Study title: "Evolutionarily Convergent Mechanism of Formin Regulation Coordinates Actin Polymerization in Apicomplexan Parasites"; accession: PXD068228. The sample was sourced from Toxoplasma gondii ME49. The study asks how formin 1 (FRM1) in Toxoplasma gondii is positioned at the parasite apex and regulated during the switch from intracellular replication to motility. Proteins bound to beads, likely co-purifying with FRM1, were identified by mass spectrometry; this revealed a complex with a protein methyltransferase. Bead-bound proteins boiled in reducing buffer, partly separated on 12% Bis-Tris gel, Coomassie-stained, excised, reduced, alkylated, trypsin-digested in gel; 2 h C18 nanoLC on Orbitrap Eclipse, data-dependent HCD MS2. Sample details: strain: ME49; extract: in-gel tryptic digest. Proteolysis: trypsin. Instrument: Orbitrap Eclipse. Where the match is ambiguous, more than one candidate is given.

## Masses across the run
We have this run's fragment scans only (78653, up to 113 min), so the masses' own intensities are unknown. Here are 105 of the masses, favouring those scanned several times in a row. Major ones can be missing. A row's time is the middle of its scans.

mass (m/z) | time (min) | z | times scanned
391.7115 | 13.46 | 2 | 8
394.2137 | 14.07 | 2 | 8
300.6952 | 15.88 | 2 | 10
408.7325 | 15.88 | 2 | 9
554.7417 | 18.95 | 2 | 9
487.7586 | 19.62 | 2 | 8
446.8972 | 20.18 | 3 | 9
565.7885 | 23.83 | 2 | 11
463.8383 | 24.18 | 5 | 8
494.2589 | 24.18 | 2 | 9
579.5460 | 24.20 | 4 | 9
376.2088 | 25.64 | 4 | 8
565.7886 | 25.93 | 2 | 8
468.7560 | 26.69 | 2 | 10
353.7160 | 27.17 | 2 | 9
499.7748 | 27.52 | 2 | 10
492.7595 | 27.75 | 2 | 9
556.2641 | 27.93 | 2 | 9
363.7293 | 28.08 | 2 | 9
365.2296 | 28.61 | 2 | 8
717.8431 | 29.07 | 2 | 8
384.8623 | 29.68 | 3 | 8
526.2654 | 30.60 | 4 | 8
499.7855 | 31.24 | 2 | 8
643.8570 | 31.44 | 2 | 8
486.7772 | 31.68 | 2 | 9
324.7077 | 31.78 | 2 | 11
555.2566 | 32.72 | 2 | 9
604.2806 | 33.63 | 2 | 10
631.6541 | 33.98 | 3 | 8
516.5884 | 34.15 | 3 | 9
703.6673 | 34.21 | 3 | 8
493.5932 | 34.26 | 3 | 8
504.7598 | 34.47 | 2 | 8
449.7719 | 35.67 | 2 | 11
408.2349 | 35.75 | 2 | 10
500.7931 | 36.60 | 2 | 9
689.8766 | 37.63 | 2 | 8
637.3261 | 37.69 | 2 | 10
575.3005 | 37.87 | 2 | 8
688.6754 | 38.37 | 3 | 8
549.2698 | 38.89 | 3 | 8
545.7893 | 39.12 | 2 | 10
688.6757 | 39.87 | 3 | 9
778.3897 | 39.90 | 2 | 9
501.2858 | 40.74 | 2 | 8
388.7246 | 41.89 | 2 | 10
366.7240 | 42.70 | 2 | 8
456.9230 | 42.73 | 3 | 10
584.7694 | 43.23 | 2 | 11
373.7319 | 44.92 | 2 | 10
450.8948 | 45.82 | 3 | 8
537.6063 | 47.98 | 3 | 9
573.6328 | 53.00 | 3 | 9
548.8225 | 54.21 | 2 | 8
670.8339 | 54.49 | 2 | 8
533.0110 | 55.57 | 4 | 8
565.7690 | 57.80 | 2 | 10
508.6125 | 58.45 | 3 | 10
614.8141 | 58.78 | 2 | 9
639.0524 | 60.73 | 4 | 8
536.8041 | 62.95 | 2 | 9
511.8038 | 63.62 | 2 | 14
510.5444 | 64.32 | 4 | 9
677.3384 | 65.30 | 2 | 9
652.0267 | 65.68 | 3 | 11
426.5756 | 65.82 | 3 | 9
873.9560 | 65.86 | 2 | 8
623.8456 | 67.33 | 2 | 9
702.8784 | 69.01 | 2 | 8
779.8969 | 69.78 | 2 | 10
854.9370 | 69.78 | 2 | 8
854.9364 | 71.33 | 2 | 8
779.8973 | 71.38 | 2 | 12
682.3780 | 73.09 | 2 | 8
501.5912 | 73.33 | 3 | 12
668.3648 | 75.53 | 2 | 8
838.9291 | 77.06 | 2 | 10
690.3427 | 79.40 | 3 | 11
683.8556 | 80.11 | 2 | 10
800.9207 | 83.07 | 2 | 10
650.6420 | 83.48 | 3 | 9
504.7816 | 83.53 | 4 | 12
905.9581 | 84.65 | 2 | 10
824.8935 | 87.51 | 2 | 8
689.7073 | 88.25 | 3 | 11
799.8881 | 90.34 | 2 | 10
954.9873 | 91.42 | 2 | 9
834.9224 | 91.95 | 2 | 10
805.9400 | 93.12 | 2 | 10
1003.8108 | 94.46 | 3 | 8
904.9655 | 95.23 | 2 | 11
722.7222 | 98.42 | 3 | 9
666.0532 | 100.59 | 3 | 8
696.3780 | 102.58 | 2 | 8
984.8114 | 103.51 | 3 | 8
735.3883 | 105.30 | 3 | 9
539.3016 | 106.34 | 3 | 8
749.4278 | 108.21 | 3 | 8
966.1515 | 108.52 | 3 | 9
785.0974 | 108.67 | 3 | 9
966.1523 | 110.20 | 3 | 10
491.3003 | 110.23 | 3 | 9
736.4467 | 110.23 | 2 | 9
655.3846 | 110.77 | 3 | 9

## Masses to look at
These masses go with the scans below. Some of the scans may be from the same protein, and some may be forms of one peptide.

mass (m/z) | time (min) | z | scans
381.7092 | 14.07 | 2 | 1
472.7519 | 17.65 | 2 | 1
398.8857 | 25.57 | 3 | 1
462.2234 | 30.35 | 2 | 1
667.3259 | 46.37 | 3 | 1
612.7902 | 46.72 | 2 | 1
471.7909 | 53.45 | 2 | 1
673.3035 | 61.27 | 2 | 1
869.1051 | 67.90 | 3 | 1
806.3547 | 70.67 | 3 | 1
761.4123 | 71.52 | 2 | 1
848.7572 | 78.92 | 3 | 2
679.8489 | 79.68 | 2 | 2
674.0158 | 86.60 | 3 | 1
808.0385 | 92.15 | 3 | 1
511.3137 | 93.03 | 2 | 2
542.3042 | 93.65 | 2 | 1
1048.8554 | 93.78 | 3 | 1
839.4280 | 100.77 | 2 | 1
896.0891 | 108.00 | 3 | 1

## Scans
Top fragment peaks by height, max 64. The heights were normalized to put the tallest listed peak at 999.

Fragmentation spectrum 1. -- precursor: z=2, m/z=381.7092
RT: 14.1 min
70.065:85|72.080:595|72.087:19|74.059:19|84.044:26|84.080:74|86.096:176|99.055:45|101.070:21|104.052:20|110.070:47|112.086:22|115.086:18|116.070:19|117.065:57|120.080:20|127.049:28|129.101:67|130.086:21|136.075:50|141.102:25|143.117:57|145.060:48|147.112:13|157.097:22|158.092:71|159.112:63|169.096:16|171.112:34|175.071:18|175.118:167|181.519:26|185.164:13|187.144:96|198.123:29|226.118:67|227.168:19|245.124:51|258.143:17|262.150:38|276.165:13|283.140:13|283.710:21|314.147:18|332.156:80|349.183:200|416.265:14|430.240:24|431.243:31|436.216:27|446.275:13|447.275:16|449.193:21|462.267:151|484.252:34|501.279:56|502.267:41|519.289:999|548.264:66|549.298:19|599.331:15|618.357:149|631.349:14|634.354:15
Suggested sequence: GSVGLSSR (confidence 99%)
Fragment ions:
519.29,y5
72.08,immonium V
349.18,y3
86.10,immonium L/I
175.12,y1
462.27,y4
618.36,y6
332.16,y3-NH3
158.09,y1-NH3
226.12,b3-H2O
129.10,int VG-CO
143.12,int GL-CO
117.07,a2
501.28,y5-H2O
245.12,y2-NH3
145.06,b2
262.15,y2
171.11,int GL
127.05,b2-H2O
112.09,immonium R-NH3
157.10,int VG
175.07,int SS
258.14,int GLS
283.14,b4-H2O

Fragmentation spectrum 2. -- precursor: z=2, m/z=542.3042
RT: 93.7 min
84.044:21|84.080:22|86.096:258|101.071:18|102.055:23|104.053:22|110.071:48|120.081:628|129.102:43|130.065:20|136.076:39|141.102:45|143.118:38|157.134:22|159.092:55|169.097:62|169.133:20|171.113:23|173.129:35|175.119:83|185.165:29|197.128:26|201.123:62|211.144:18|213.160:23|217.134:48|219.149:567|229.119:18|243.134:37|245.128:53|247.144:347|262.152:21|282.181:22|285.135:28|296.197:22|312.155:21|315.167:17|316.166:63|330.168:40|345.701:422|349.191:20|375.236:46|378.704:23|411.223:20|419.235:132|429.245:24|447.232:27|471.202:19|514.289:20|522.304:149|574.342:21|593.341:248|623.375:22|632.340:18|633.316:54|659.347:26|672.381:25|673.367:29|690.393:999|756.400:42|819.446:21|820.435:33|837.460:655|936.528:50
Suggested sequence: FVFPAFLSR (confidence 99%)
Fragment ions:
690.39,y6
837.46,y7
120.08,immonium F
219.15,a2
345.70,y6^2
247.14,b2
86.10,immonium L/I
593.34,y5
522.30,y4
419.24,y7^2
175.12,y1
316.17,int FPA
169.10,int PA
201.12,int LS
245.13,int FP
936.53,y8
217.13,int FP-CO
375.24,y3
141.10,int PA-CO
173.13,int LS-CO
820.44,y7-NH3
673.37,y6-NH3
672.38,y6-H2O
262.15,y2
819.45,y7-H2O

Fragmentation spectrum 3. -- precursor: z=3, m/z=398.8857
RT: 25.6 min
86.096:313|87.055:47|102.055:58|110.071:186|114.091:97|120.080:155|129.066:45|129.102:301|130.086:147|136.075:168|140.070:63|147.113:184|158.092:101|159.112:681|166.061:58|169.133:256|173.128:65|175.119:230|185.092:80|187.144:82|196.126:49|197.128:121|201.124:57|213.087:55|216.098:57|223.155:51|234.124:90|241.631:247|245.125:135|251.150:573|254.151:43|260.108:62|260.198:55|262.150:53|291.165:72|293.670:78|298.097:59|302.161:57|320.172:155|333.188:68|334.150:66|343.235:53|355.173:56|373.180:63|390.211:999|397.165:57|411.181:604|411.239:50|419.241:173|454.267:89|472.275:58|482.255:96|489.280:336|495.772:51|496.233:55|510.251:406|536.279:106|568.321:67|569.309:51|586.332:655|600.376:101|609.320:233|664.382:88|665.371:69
Suggested sequence: LHC[+57.0215]VVPVGASR (confidence 99%)
Fragment ions:
390.21,y4
586.33,y6
411.18,b3
251.15,b2
510.25,b4
489.28,y5
86.10,immonium L/I
169.13,int VP-CO
609.32,b5
175.12,y1
110.07,immonium H
245.13,y2-NH3
197.13,int VP
158.09,y1-NH3
482.26,a4
293.67,y6^2
333.19,y3
568.32,y6-H2O
373.18,y4-NH3
260.11,int C[+57.0215]V
298.10,int HC[+57.0215]
397.17,int HC[+57.0215]V
216.10,int GAS
496.23,int HC[+57.0215]VV
262.15,y2
223.16,a2
569.31,y6-NH3
129.07,int GA
254.15,int PVG

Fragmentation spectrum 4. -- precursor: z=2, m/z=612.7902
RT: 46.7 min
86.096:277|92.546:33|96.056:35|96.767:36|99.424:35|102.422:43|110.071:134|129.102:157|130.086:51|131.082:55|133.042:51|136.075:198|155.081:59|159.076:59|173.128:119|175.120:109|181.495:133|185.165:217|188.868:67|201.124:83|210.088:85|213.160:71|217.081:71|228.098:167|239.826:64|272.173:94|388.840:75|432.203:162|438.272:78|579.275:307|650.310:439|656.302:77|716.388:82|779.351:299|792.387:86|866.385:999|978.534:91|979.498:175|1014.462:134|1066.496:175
Suggested sequence: ASSLSEAFC[+57.0215]PR (confidence 99%)
Fragment ions:
866.39,y7
650.31,y5
579.28,y4
779.35,y6
86.10,immonium L/I
1066.50,y9
228.10,b3-H2O
432.20,y3
173.13,int SL-CO
175.12,y1
272.17,y2
201.12,int SL
217.08,int SE
159.08,b2
131.08,a2
133.04,immonium C(cam)

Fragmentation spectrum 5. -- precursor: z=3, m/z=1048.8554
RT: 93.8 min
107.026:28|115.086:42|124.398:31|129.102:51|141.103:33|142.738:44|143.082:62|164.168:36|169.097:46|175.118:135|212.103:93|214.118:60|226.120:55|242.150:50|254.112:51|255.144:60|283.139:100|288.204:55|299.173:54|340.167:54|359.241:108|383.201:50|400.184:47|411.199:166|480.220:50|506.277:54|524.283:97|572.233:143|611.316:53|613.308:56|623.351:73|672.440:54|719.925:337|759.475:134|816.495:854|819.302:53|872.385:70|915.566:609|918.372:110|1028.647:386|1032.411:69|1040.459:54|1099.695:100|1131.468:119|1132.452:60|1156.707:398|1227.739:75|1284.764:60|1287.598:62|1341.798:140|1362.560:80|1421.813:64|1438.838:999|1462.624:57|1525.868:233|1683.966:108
Suggested sequence: AAAPSSGAGDSC[+57.0215]VSSGVSASPGGAGALVGSSLLALR (confidence 99%)
Fragment ions:
1438.84,y16
816.50,y8
915.57,y9
1156.71,y12
1028.65,y10
719.93,y16^2
1525.87,y17
411.20,int PGGAGA
1341.80,y15
175.12,y1
759.48,y7
1131.47,b13
359.24,y3
283.14,int PGGA
1099.70,y11
212.10,int PGG
1362.56,b16
1227.74,y13
872.39,b11
1032.41,b12
1421.81,y16-NH3
143.08,b2
214.12,b3
1284.76,y14
288.20,y2
672.44,y6
242.15,int GAL
400.18,int PSSGA
169.10,int AP
115.09,a2
141.10,int AP-CO

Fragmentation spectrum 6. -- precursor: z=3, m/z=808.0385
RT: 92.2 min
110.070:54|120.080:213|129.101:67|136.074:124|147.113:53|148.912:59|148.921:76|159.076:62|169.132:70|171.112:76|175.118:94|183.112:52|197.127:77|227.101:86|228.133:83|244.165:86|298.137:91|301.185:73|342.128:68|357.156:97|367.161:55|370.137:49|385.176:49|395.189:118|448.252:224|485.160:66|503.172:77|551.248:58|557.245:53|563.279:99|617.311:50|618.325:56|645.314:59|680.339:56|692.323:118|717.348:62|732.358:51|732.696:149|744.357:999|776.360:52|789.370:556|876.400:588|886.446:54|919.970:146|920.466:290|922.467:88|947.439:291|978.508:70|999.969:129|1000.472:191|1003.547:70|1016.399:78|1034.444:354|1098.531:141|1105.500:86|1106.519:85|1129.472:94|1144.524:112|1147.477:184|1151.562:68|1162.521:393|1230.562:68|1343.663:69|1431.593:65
Suggested sequence: GSGDDAPEASFLLGASASPEDFGPK (confidence 99%)
Fragment ions:
876.40,y8
789.37,y7
1162.52,y12
947.44,y9
448.25,y4
120.08,immonium F
1147.48,b12
692.32,y6
395.19,y7^2
1144.52,y12-H2O
563.28,y5
1129.47,b12-H2O
298.14,int APE
1105.50,y11
244.17,y2
227.10,int PE
1016.40,b11-H2O
503.17,b6
171.11,int LG
301.19,y3
342.13,int PED
129.10,y1-H2O
485.16,b6-H2O
159.08,int AS
147.11,y1

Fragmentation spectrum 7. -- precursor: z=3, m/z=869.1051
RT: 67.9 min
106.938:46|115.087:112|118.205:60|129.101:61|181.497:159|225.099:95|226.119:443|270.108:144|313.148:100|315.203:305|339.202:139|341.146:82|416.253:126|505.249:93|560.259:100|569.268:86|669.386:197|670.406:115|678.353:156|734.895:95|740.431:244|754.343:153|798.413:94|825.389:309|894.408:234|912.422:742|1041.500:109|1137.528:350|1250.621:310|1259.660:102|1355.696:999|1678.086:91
Suggested sequence: HSQGSSLGASPQLPGDAFQAGPVTPAK (confidence 90%)
Fragment ions:
1355.70,y14
912.42,b10
226.12,int PQ
1137.53,b12
1250.62,b13
825.39,b9
315.20,y3
740.43,y8
894.41,b10-H2O
669.39,y7
678.35,y14^2
754.34,b8
270.11,int PGD
339.20,int PQL
416.25,y4
313.15,int SPQ
560.26,b12-H2O^2
225.10,b2
734.90,y15^2
569.27,b12^2
341.15,int PGDA
129.10,y1-H2O

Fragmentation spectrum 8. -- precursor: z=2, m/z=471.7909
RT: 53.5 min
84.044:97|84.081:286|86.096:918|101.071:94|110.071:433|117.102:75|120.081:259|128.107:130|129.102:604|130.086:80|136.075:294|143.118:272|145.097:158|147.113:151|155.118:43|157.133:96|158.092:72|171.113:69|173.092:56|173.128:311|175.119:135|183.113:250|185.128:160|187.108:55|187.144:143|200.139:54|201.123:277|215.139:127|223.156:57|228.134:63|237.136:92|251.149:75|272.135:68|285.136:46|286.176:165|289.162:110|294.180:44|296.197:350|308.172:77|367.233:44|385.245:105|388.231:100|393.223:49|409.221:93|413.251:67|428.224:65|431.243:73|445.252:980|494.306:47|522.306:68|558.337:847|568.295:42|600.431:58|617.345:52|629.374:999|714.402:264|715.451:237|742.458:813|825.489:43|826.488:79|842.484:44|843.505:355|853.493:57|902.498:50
Suggested sequence: VTLALGVGGR (confidence 99%)
Fragment ions:
629.37,y7
445.25,y5
86.10,immonium L/I
558.34,y6
742.46,y8
843.51,y9
296.20,b3-H2O
173.13,a2
201.12,b2
143.12,int LG-CO
183.11,b2-H2O
286.18,int TLA
185.13,int LA
187.14,int TL-CO
175.12,y1
215.14,int TL
289.16,y3
385.25,b4
388.23,y4
157.13,int LA-CO
158.09,y1-NH3
171.11,int LG
272.14,y3-NH3
413.25,y9-H2O^2
428.22,y5-NH3
367.23,b4-H2O
825.49,y9-H2O
Likely interfering peptide: TAVHLLATAYKPSVHFK [z=4] - y1 147.11, b2 173.09, y2 294.18, b4 409.22, y3 431.24, b5 522.31, y5 617.35, y7 842.48

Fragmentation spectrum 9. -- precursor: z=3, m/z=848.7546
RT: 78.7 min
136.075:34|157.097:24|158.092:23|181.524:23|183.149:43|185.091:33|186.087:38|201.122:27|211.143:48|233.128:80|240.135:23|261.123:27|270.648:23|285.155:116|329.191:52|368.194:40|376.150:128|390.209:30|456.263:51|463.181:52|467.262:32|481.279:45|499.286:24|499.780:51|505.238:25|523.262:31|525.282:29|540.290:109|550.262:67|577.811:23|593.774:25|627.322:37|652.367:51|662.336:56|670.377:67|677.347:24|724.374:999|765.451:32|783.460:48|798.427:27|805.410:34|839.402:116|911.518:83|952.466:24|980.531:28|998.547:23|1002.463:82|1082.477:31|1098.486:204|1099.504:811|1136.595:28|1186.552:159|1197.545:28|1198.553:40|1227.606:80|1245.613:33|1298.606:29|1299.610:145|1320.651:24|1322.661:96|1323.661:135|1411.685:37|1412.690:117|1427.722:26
Suggested sequence: LPITTGSLQSC[+57.0215]SLSPYDPSPGGGPR (confidence 99%)
Fragment ions:
724.37,y8
1099.50,y11
1186.55,y12
376.15,int PYD
839.40,y9
540.29,y6
911.52,b9
1002.46,y10
233.13,int PY-CO
1227.61,b12-H2O
670.38,b7
550.26,y11^2
463.18,int SPYD
329.19,y3
652.37,b7-H2O
783.46,b8
211.14,b2
183.15,a2
627.32,y7
136.08,immonium Y
185.09,int SP
1245.61,b12
765.45,b8-H2O
523.26,y6-NH3
1082.48,y11-NH3
980.53,b10-H2O
201.12,int SL
261.12,int PY
1427.72,b14-H2O
593.77,y12^2
157.10,int SP-CO
158.09,y1-NH3
270.65,y6^2
998.55,b10

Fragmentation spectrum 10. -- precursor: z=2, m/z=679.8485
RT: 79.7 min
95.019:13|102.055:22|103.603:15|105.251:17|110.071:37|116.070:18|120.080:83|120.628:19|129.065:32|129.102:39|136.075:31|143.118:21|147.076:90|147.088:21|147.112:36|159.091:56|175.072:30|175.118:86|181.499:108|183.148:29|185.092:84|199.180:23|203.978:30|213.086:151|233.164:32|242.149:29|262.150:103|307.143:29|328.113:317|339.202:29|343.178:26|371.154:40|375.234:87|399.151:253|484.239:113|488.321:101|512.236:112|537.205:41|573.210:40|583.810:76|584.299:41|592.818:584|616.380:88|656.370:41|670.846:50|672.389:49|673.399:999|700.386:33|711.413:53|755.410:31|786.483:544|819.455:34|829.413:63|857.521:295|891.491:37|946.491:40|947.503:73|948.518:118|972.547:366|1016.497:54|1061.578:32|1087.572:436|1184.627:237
Suggested sequence: SSPDDALGQLLSR (confidence 99%)
Fragment ions:
673.40,y6
592.82,y11^2
786.48,y7
1087.57,y10
972.55,y9
328.11,int PDD
857.52,y8
399.15,int PDDA
1184.63,y11
213.09,int PD
512.24,int PDDAL
262.15,y2
488.32,y4
147.08,a2
616.38,y5
375.23,y3
175.12,y1
185.09,int SP
583.81,y11-H2O^2
670.85,precursor-H2O^2
584.30,y11-NH3^2
656.37,y6-NH3
573.21,b6
175.07,b2
242.15,int QL

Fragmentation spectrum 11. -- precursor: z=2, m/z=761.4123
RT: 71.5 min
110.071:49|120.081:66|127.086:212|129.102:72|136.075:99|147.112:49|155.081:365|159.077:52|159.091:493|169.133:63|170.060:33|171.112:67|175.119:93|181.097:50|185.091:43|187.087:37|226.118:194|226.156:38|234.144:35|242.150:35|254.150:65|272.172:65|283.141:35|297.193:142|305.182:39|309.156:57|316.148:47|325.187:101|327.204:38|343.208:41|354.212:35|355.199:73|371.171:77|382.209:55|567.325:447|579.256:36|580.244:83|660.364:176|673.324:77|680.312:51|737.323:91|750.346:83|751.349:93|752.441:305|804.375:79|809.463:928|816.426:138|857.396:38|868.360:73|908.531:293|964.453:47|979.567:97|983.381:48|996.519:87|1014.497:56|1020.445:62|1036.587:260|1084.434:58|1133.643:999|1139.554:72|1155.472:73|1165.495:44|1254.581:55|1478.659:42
Suggested sequence: TTWPGAVGPGAALAPR (confidence 99%)
Fragment ions:
1133.64,y13
809.46,y9
159.09,immonium W
567.33,y13^2
155.08,int PG
752.44,y8
908.53,y10
1036.59,y12
127.09,int PG-CO
226.12,int PGA
660.36,y14^2
325.19,int PGAV
979.57,y11
175.12,y1
371.17,b3-H2O
171.11,int AV
272.17,y2
254.15,int VGP
382.21,int PGAVG
185.09,b2-H2O
343.21,y3
327.20,int AALA
283.14,int GPGA

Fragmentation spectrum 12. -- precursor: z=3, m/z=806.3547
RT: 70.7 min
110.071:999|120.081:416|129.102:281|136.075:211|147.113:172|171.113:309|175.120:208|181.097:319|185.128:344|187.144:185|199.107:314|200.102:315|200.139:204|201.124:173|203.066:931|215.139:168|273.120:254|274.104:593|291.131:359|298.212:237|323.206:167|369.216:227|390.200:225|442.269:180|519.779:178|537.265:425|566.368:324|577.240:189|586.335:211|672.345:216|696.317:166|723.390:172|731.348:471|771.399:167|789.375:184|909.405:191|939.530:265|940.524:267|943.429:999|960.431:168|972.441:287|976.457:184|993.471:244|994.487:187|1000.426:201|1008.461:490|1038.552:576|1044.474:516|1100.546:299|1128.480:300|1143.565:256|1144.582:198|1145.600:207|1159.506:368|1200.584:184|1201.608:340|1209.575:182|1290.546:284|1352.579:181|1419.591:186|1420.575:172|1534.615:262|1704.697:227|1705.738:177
Suggested sequence: SDAQPTLGLDEMDTPDGHFGGEK (confidence 99%)
Fragment ions:
110.07,immonium H
943.43,y9
203.07,b2
274.10,b3
1044.47,y10
1008.46,y19^2
731.35,y7
537.27,y5
120.08,immonium F
1159.51,y11
181.10,int PT-H2O
200.10,int AQ
199.11,int PT
171.11,int LG
1290.55,y12
129.10,y1-H2O
1534.62,y14
369.22,int PTLG
390.20,y4
909.41,y17^2
1419.59,y13
187.14,int TL-CO
147.11,y1
215.14,int TL
696.32,b7-NH3

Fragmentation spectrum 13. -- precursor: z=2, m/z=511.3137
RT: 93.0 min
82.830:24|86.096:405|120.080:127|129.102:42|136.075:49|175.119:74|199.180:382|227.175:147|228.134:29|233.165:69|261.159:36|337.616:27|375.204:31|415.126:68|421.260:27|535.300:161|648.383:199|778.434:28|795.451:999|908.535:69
Suggested sequence: ILFLGGFVR (confidence 99%)
Fragment ions:
795.45,y7
86.10,immonium L/I
199.18,a2
648.38,y6
535.30,y5
227.18,b2
120.08,immonium F
175.12,y1
908.54,y8
233.17,int LF-CO
261.16,int LF
375.20,int FLGG
228.13,int LGG
421.26,y3

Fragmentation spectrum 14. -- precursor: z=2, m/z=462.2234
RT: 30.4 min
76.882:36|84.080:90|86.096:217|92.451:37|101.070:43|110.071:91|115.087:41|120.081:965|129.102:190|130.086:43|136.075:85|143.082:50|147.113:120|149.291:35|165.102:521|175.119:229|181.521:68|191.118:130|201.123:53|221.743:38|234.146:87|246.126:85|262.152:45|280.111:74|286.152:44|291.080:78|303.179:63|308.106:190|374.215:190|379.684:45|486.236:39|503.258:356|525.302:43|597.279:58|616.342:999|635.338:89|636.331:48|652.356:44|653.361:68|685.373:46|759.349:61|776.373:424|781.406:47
Suggested sequence: FC[+57.0215]LEAQR (confidence 99%)
Fragment ions:
616.34,y5
120.08,immonium F
776.37,y6
503.26,y4
175.12,y1
86.10,immonium L/I
308.11,b2
374.22,y3
280.11,a2
303.18,y2
759.35,y6-NH3
379.68,y6-H2O^2
286.15,y2-NH3
101.07,immonium Q
486.24,y4-NH3

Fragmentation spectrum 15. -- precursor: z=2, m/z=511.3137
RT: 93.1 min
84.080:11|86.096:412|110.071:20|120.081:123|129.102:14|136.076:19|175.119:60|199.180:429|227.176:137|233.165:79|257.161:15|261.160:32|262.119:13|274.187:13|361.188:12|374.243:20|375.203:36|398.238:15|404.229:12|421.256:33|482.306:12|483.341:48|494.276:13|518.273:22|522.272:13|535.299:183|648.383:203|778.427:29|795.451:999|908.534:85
Same precursor as scan 13 and at about the same time. The peaks in common include that scan's b2, y1, y3, y5, y6, y7 and y8.
Suggested sequence: ILFLGGFVR (confidence 99%)
Fragment ions:
795.45,y7
199.18,a2
86.10,immonium L/I
648.38,y6
535.30,y5
227.18,b2
120.08,immonium F
908.53,y8
233.17,int LF-CO
175.12,y1
375.20,int FLGG
421.26,y3
261.16,int LF
778.43,y7-NH3
518.27,y5-NH3
374.24,b3
257.16,y2-NH3
274.19,y2
262.12,int GGF
404.23,y3-NH3
361.19,int GGFV

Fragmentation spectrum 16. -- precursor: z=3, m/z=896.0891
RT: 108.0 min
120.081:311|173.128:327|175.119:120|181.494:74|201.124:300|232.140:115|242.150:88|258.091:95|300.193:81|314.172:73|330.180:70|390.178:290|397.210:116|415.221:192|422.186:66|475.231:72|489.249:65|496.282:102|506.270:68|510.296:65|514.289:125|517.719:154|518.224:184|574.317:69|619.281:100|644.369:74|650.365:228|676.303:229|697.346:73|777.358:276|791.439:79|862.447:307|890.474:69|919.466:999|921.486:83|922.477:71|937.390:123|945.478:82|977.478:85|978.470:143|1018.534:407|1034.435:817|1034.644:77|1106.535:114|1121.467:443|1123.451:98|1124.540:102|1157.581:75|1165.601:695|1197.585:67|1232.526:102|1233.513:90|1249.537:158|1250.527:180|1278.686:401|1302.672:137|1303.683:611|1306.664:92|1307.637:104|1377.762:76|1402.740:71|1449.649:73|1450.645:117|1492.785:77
Suggested sequence: SLFSGGPSPFFLSLQSPC[+57.0215]TGGSGGEGR (confidence 99%)
Fragment ions:
1034.44,y11
1121.47,y12
173.13,a2
120.08,immonium F
201.12,b2
777.36,y9
676.30,y8
518.22,y11^2 13C
1249.54,y13
517.72,y11^2
937.39,y10
175.12,y1
1450.65,y15 13C
232.14,y2
1106.54,b11-H2O
1124.54,b11
619.28,y7
1306.66,b13-H2O
977.48,b10
1449.65,y15
475.23,y5
330.18,b3-H2O
Likely interfering peptide: TVVDVIFVGPDGSALFR [z=2] - b3 300.19, b4 415.22, b5 514.29, y6 650.37, y8 862.45, y9 919.47, y10 1018.53, y11 1165.60, y12 1278.69, y13 1377.76, y14 1492.79

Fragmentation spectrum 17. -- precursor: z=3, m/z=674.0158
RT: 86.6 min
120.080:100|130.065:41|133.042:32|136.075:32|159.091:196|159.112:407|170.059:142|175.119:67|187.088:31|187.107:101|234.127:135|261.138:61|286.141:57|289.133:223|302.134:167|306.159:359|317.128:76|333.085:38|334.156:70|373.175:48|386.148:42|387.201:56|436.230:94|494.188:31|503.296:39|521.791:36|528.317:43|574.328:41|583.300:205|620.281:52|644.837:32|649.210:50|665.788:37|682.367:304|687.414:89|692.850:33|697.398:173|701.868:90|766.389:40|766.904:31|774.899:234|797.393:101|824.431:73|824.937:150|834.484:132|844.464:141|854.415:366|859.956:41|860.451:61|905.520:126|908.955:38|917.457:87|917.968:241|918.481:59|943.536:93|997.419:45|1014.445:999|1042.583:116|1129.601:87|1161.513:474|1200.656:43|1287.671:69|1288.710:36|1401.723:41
Suggested sequence: SVDAVFNSASHAFLASQLR (confidence 99%)
Fragment ions:
159.11,a2
774.90,y14^2
302.13,b3
834.48,y7
905.52,y8
1042.58,y9
187.11,b2
120.08,immonium F
687.41,y6
1129.60,y10
917.46,y17^2
824.43,y15^2
1287.67,y12
175.12,y1
860.45,y16^2 13C
286.14,int VDA
373.18,b4
1200.66,y11
1401.72,y13
859.96,y16^2
574.33,y5
766.39,y14-NH3^2
503.30,y4
908.96,y17-NH3^2
521.79,y9^2
692.85,y13-NH3^2
Likely interfering peptide: WFC[+57.0215]GDVFFNR [z=2] - b2 334.16, y3 436.23, b3 494.19, y4 583.30, y5 682.37, y6 797.39, y7 854.42, y8 1014.45, y9 1161.51

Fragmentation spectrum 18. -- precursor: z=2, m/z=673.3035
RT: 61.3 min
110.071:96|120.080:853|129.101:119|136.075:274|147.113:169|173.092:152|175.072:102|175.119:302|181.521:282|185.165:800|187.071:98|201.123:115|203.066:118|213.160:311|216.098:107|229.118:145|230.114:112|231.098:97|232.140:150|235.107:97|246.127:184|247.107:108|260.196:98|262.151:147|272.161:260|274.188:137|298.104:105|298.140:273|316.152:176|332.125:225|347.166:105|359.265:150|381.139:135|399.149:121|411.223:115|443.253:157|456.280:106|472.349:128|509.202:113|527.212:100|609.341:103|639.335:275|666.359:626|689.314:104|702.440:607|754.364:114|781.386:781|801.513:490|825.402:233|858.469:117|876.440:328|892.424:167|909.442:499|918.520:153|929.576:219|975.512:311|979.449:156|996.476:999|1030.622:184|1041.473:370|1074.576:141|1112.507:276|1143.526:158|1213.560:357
Suggested sequence: DSFSQDGSFLSR (confidence 99%)
Fragment ions:
996.48,y9
120.08,immonium F
781.39,y7
666.36,y6
909.44,y8
1213.56,y11-NH3
175.12,y1
332.13,b3-H2O
892.42,y8-NH3
979.45,y9-NH3
262.15,y2
203.07,b2
609.34,y5
175.07,a2
Likely interfering peptide: EGETQVTEIVLK [z=2] - y1 147.11, b2 187.07, y2 260.20, y3 359.27, y4 472.35, y6 702.44, y7 801.51, y9 1030.62

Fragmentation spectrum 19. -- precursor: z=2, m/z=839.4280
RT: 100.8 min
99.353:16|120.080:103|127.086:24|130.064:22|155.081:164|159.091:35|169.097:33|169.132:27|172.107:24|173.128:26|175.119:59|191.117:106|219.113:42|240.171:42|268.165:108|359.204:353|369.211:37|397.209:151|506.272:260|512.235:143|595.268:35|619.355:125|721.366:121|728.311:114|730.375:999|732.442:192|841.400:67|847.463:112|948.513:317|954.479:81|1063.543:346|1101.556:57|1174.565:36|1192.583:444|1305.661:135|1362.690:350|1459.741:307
Suggested sequence: AFPGLEDTDLLFPSR (confidence 99%)
Fragment ions:
730.38,y13^2
1192.58,y10
359.20,y3
1362.69,y12
1063.54,y9
948.51,y8
1459.74,y13
506.27,y4
732.44,y6
155.08,int PG
397.21,int PGLE
512.24,int PGLED
1305.66,y11
619.36,y5
721.37,y13-H2O^2
847.46,y7
268.17,int PGL
191.12,a2
120.08,immonium F
175.12,y1
219.11,b2
1174.57,y10-H2O
127.09,int PG-CO

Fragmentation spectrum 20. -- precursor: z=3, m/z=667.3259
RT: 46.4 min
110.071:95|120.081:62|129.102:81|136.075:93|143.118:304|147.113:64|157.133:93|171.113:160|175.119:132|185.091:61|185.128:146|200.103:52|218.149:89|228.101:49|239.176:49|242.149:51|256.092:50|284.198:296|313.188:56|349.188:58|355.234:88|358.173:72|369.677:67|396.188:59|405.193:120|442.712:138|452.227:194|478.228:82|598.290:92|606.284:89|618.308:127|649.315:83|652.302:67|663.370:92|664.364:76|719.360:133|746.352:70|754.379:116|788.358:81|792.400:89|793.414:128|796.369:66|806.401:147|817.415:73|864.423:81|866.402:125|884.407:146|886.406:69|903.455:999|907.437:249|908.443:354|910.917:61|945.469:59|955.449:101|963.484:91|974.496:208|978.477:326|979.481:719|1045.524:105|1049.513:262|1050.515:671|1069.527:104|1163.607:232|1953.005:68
Suggested sequence: QGSPVEASAGAAAPSLQESSR (confidence 99%)
Fragment ions:
903.46,y8
974.50,y9
452.23,y8^2
806.40,y7
884.41,b10
719.36,y6
175.12,y1
866.40,b10-H2O
1045.52,y10
955.45,b11
598.29,b6
606.28,y5
478.23,y4
864.42,y18^2
652.30,b7-NH3
349.19,y3
200.10,int AGA
256.09,b3-NH3

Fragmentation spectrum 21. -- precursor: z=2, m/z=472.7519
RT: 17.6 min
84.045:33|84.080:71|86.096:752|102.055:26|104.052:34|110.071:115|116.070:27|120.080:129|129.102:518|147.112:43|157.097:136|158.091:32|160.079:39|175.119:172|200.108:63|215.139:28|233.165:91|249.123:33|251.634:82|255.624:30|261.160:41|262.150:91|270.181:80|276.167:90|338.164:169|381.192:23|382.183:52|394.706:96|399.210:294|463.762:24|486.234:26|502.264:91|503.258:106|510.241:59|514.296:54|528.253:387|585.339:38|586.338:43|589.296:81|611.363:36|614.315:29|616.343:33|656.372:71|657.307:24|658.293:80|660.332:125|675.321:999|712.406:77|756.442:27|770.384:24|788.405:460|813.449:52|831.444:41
Suggested sequence: GVIFEHSR (confidence 99%)
Fragment ions:
675.32,y5
86.10,immonium L/I
129.10,a2
788.41,y6
528.25,y4
399.21,y3
175.12,y1
338.16,y5^2
157.10,b2
120.08,immonium F
110.07,immonium H
394.71,y6^2
233.17,int IF-CO
262.15,y2
658.29,y5-NH3
270.18,b3
510.24,y4-H2O
382.18,y3-NH3
261.16,int IF
84.05,immonium E-H2O
158.09,y1-NH3
255.62,y4-H2O^2
102.06,immonium E
657.31,y5-H2O
770.38,b7
Likely interfering peptide: KTVNAAAVASPETR [z=3] - y2 276.17, y4 502.26, b5 514.30, b6 585.34, y5 589.30, b7 656.37, y6 660.33

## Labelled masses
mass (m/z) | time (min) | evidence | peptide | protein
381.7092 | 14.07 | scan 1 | GSVGLSSR | AP2XI2
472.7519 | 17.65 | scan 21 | GVIFEHSR | AP2XI2
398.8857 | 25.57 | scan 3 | LHC[+57.0215]VVPVGASR | AP2XI2
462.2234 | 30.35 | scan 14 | FC[+57.0215]LEAQR | AP2XI2
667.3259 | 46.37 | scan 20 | QGSPVEASAGAAAPSLQESSR | AP2XI2
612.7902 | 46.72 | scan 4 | ASSLSEAFC[+57.0215]PR | AP2XI2
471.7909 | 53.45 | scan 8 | VTLALGVGGR | AP2XI2
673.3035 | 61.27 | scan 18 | DSFSQDGSFLSR | AP2XI2
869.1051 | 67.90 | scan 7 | HSQGSSLGASPQLPGDAFQAGPVTPAK | AP2XI2
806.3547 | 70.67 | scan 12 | SDAQPTLGLDEMDTPDGHFGGEK | AP2XI2
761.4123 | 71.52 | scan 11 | TTWPGAVGPGAALAPR | AP2XI2
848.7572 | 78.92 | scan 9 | LPITTGSLQSC[+57.0215]SLSPYDPSPGGGPR | AP2XI2
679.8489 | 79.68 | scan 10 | SSPDDALGQLLSR | AP2XI2
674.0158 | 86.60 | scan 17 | SVDAVFNSASHAFLASQLR | AP2XI2
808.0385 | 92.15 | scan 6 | GSGDDAPEASFLLGASASPEDFGPK | AP2XI2
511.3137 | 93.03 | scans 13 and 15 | ILFLGGFVR | PUB domain-containing protein (S8F1L6)
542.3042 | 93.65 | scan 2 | FVFPAFLSR | PUB domain-containing protein (S8F1L6)
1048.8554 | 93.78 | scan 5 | AAAPSSGAGDSC[+57.0215]VSSGVSASPGGAGALVGSSLLALR | AP2XI2
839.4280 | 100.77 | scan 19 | AFPGLEDTDLLFPSR | AP2XI2
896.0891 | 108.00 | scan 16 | SLFSGGPSPFFLSLQSPC[+57.0215]TGGSGGEGR | AP2XI2

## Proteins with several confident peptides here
- Scans 1, 3, 4, 5, 6, 7, 8, 9, 10, 11, 12, 14, 16, 17, 18, 19, 20 and 21: 18 peptides of AP2 domain transcription factor AP2XI-2 (AP2XI2, A0A125YJB8). These scans cover residues 1305-1315, 1338-1369, 1437-1444, 1448-1472, 1490-1501, 1550-1564, 1596-1622, 1760-1795, 1841-1892, 1911-1937, 1959-1966, 2003-2009, 2041-2061, 2119-2128 and 2182-2204 of its 2243 residues.
- Scans 2, 13 and 15: 2 peptides of PUB domain-containing protein (TGME49_271380, S8F1L6). These scans cover residues 196-204 and 859-867 of its 1011 residues.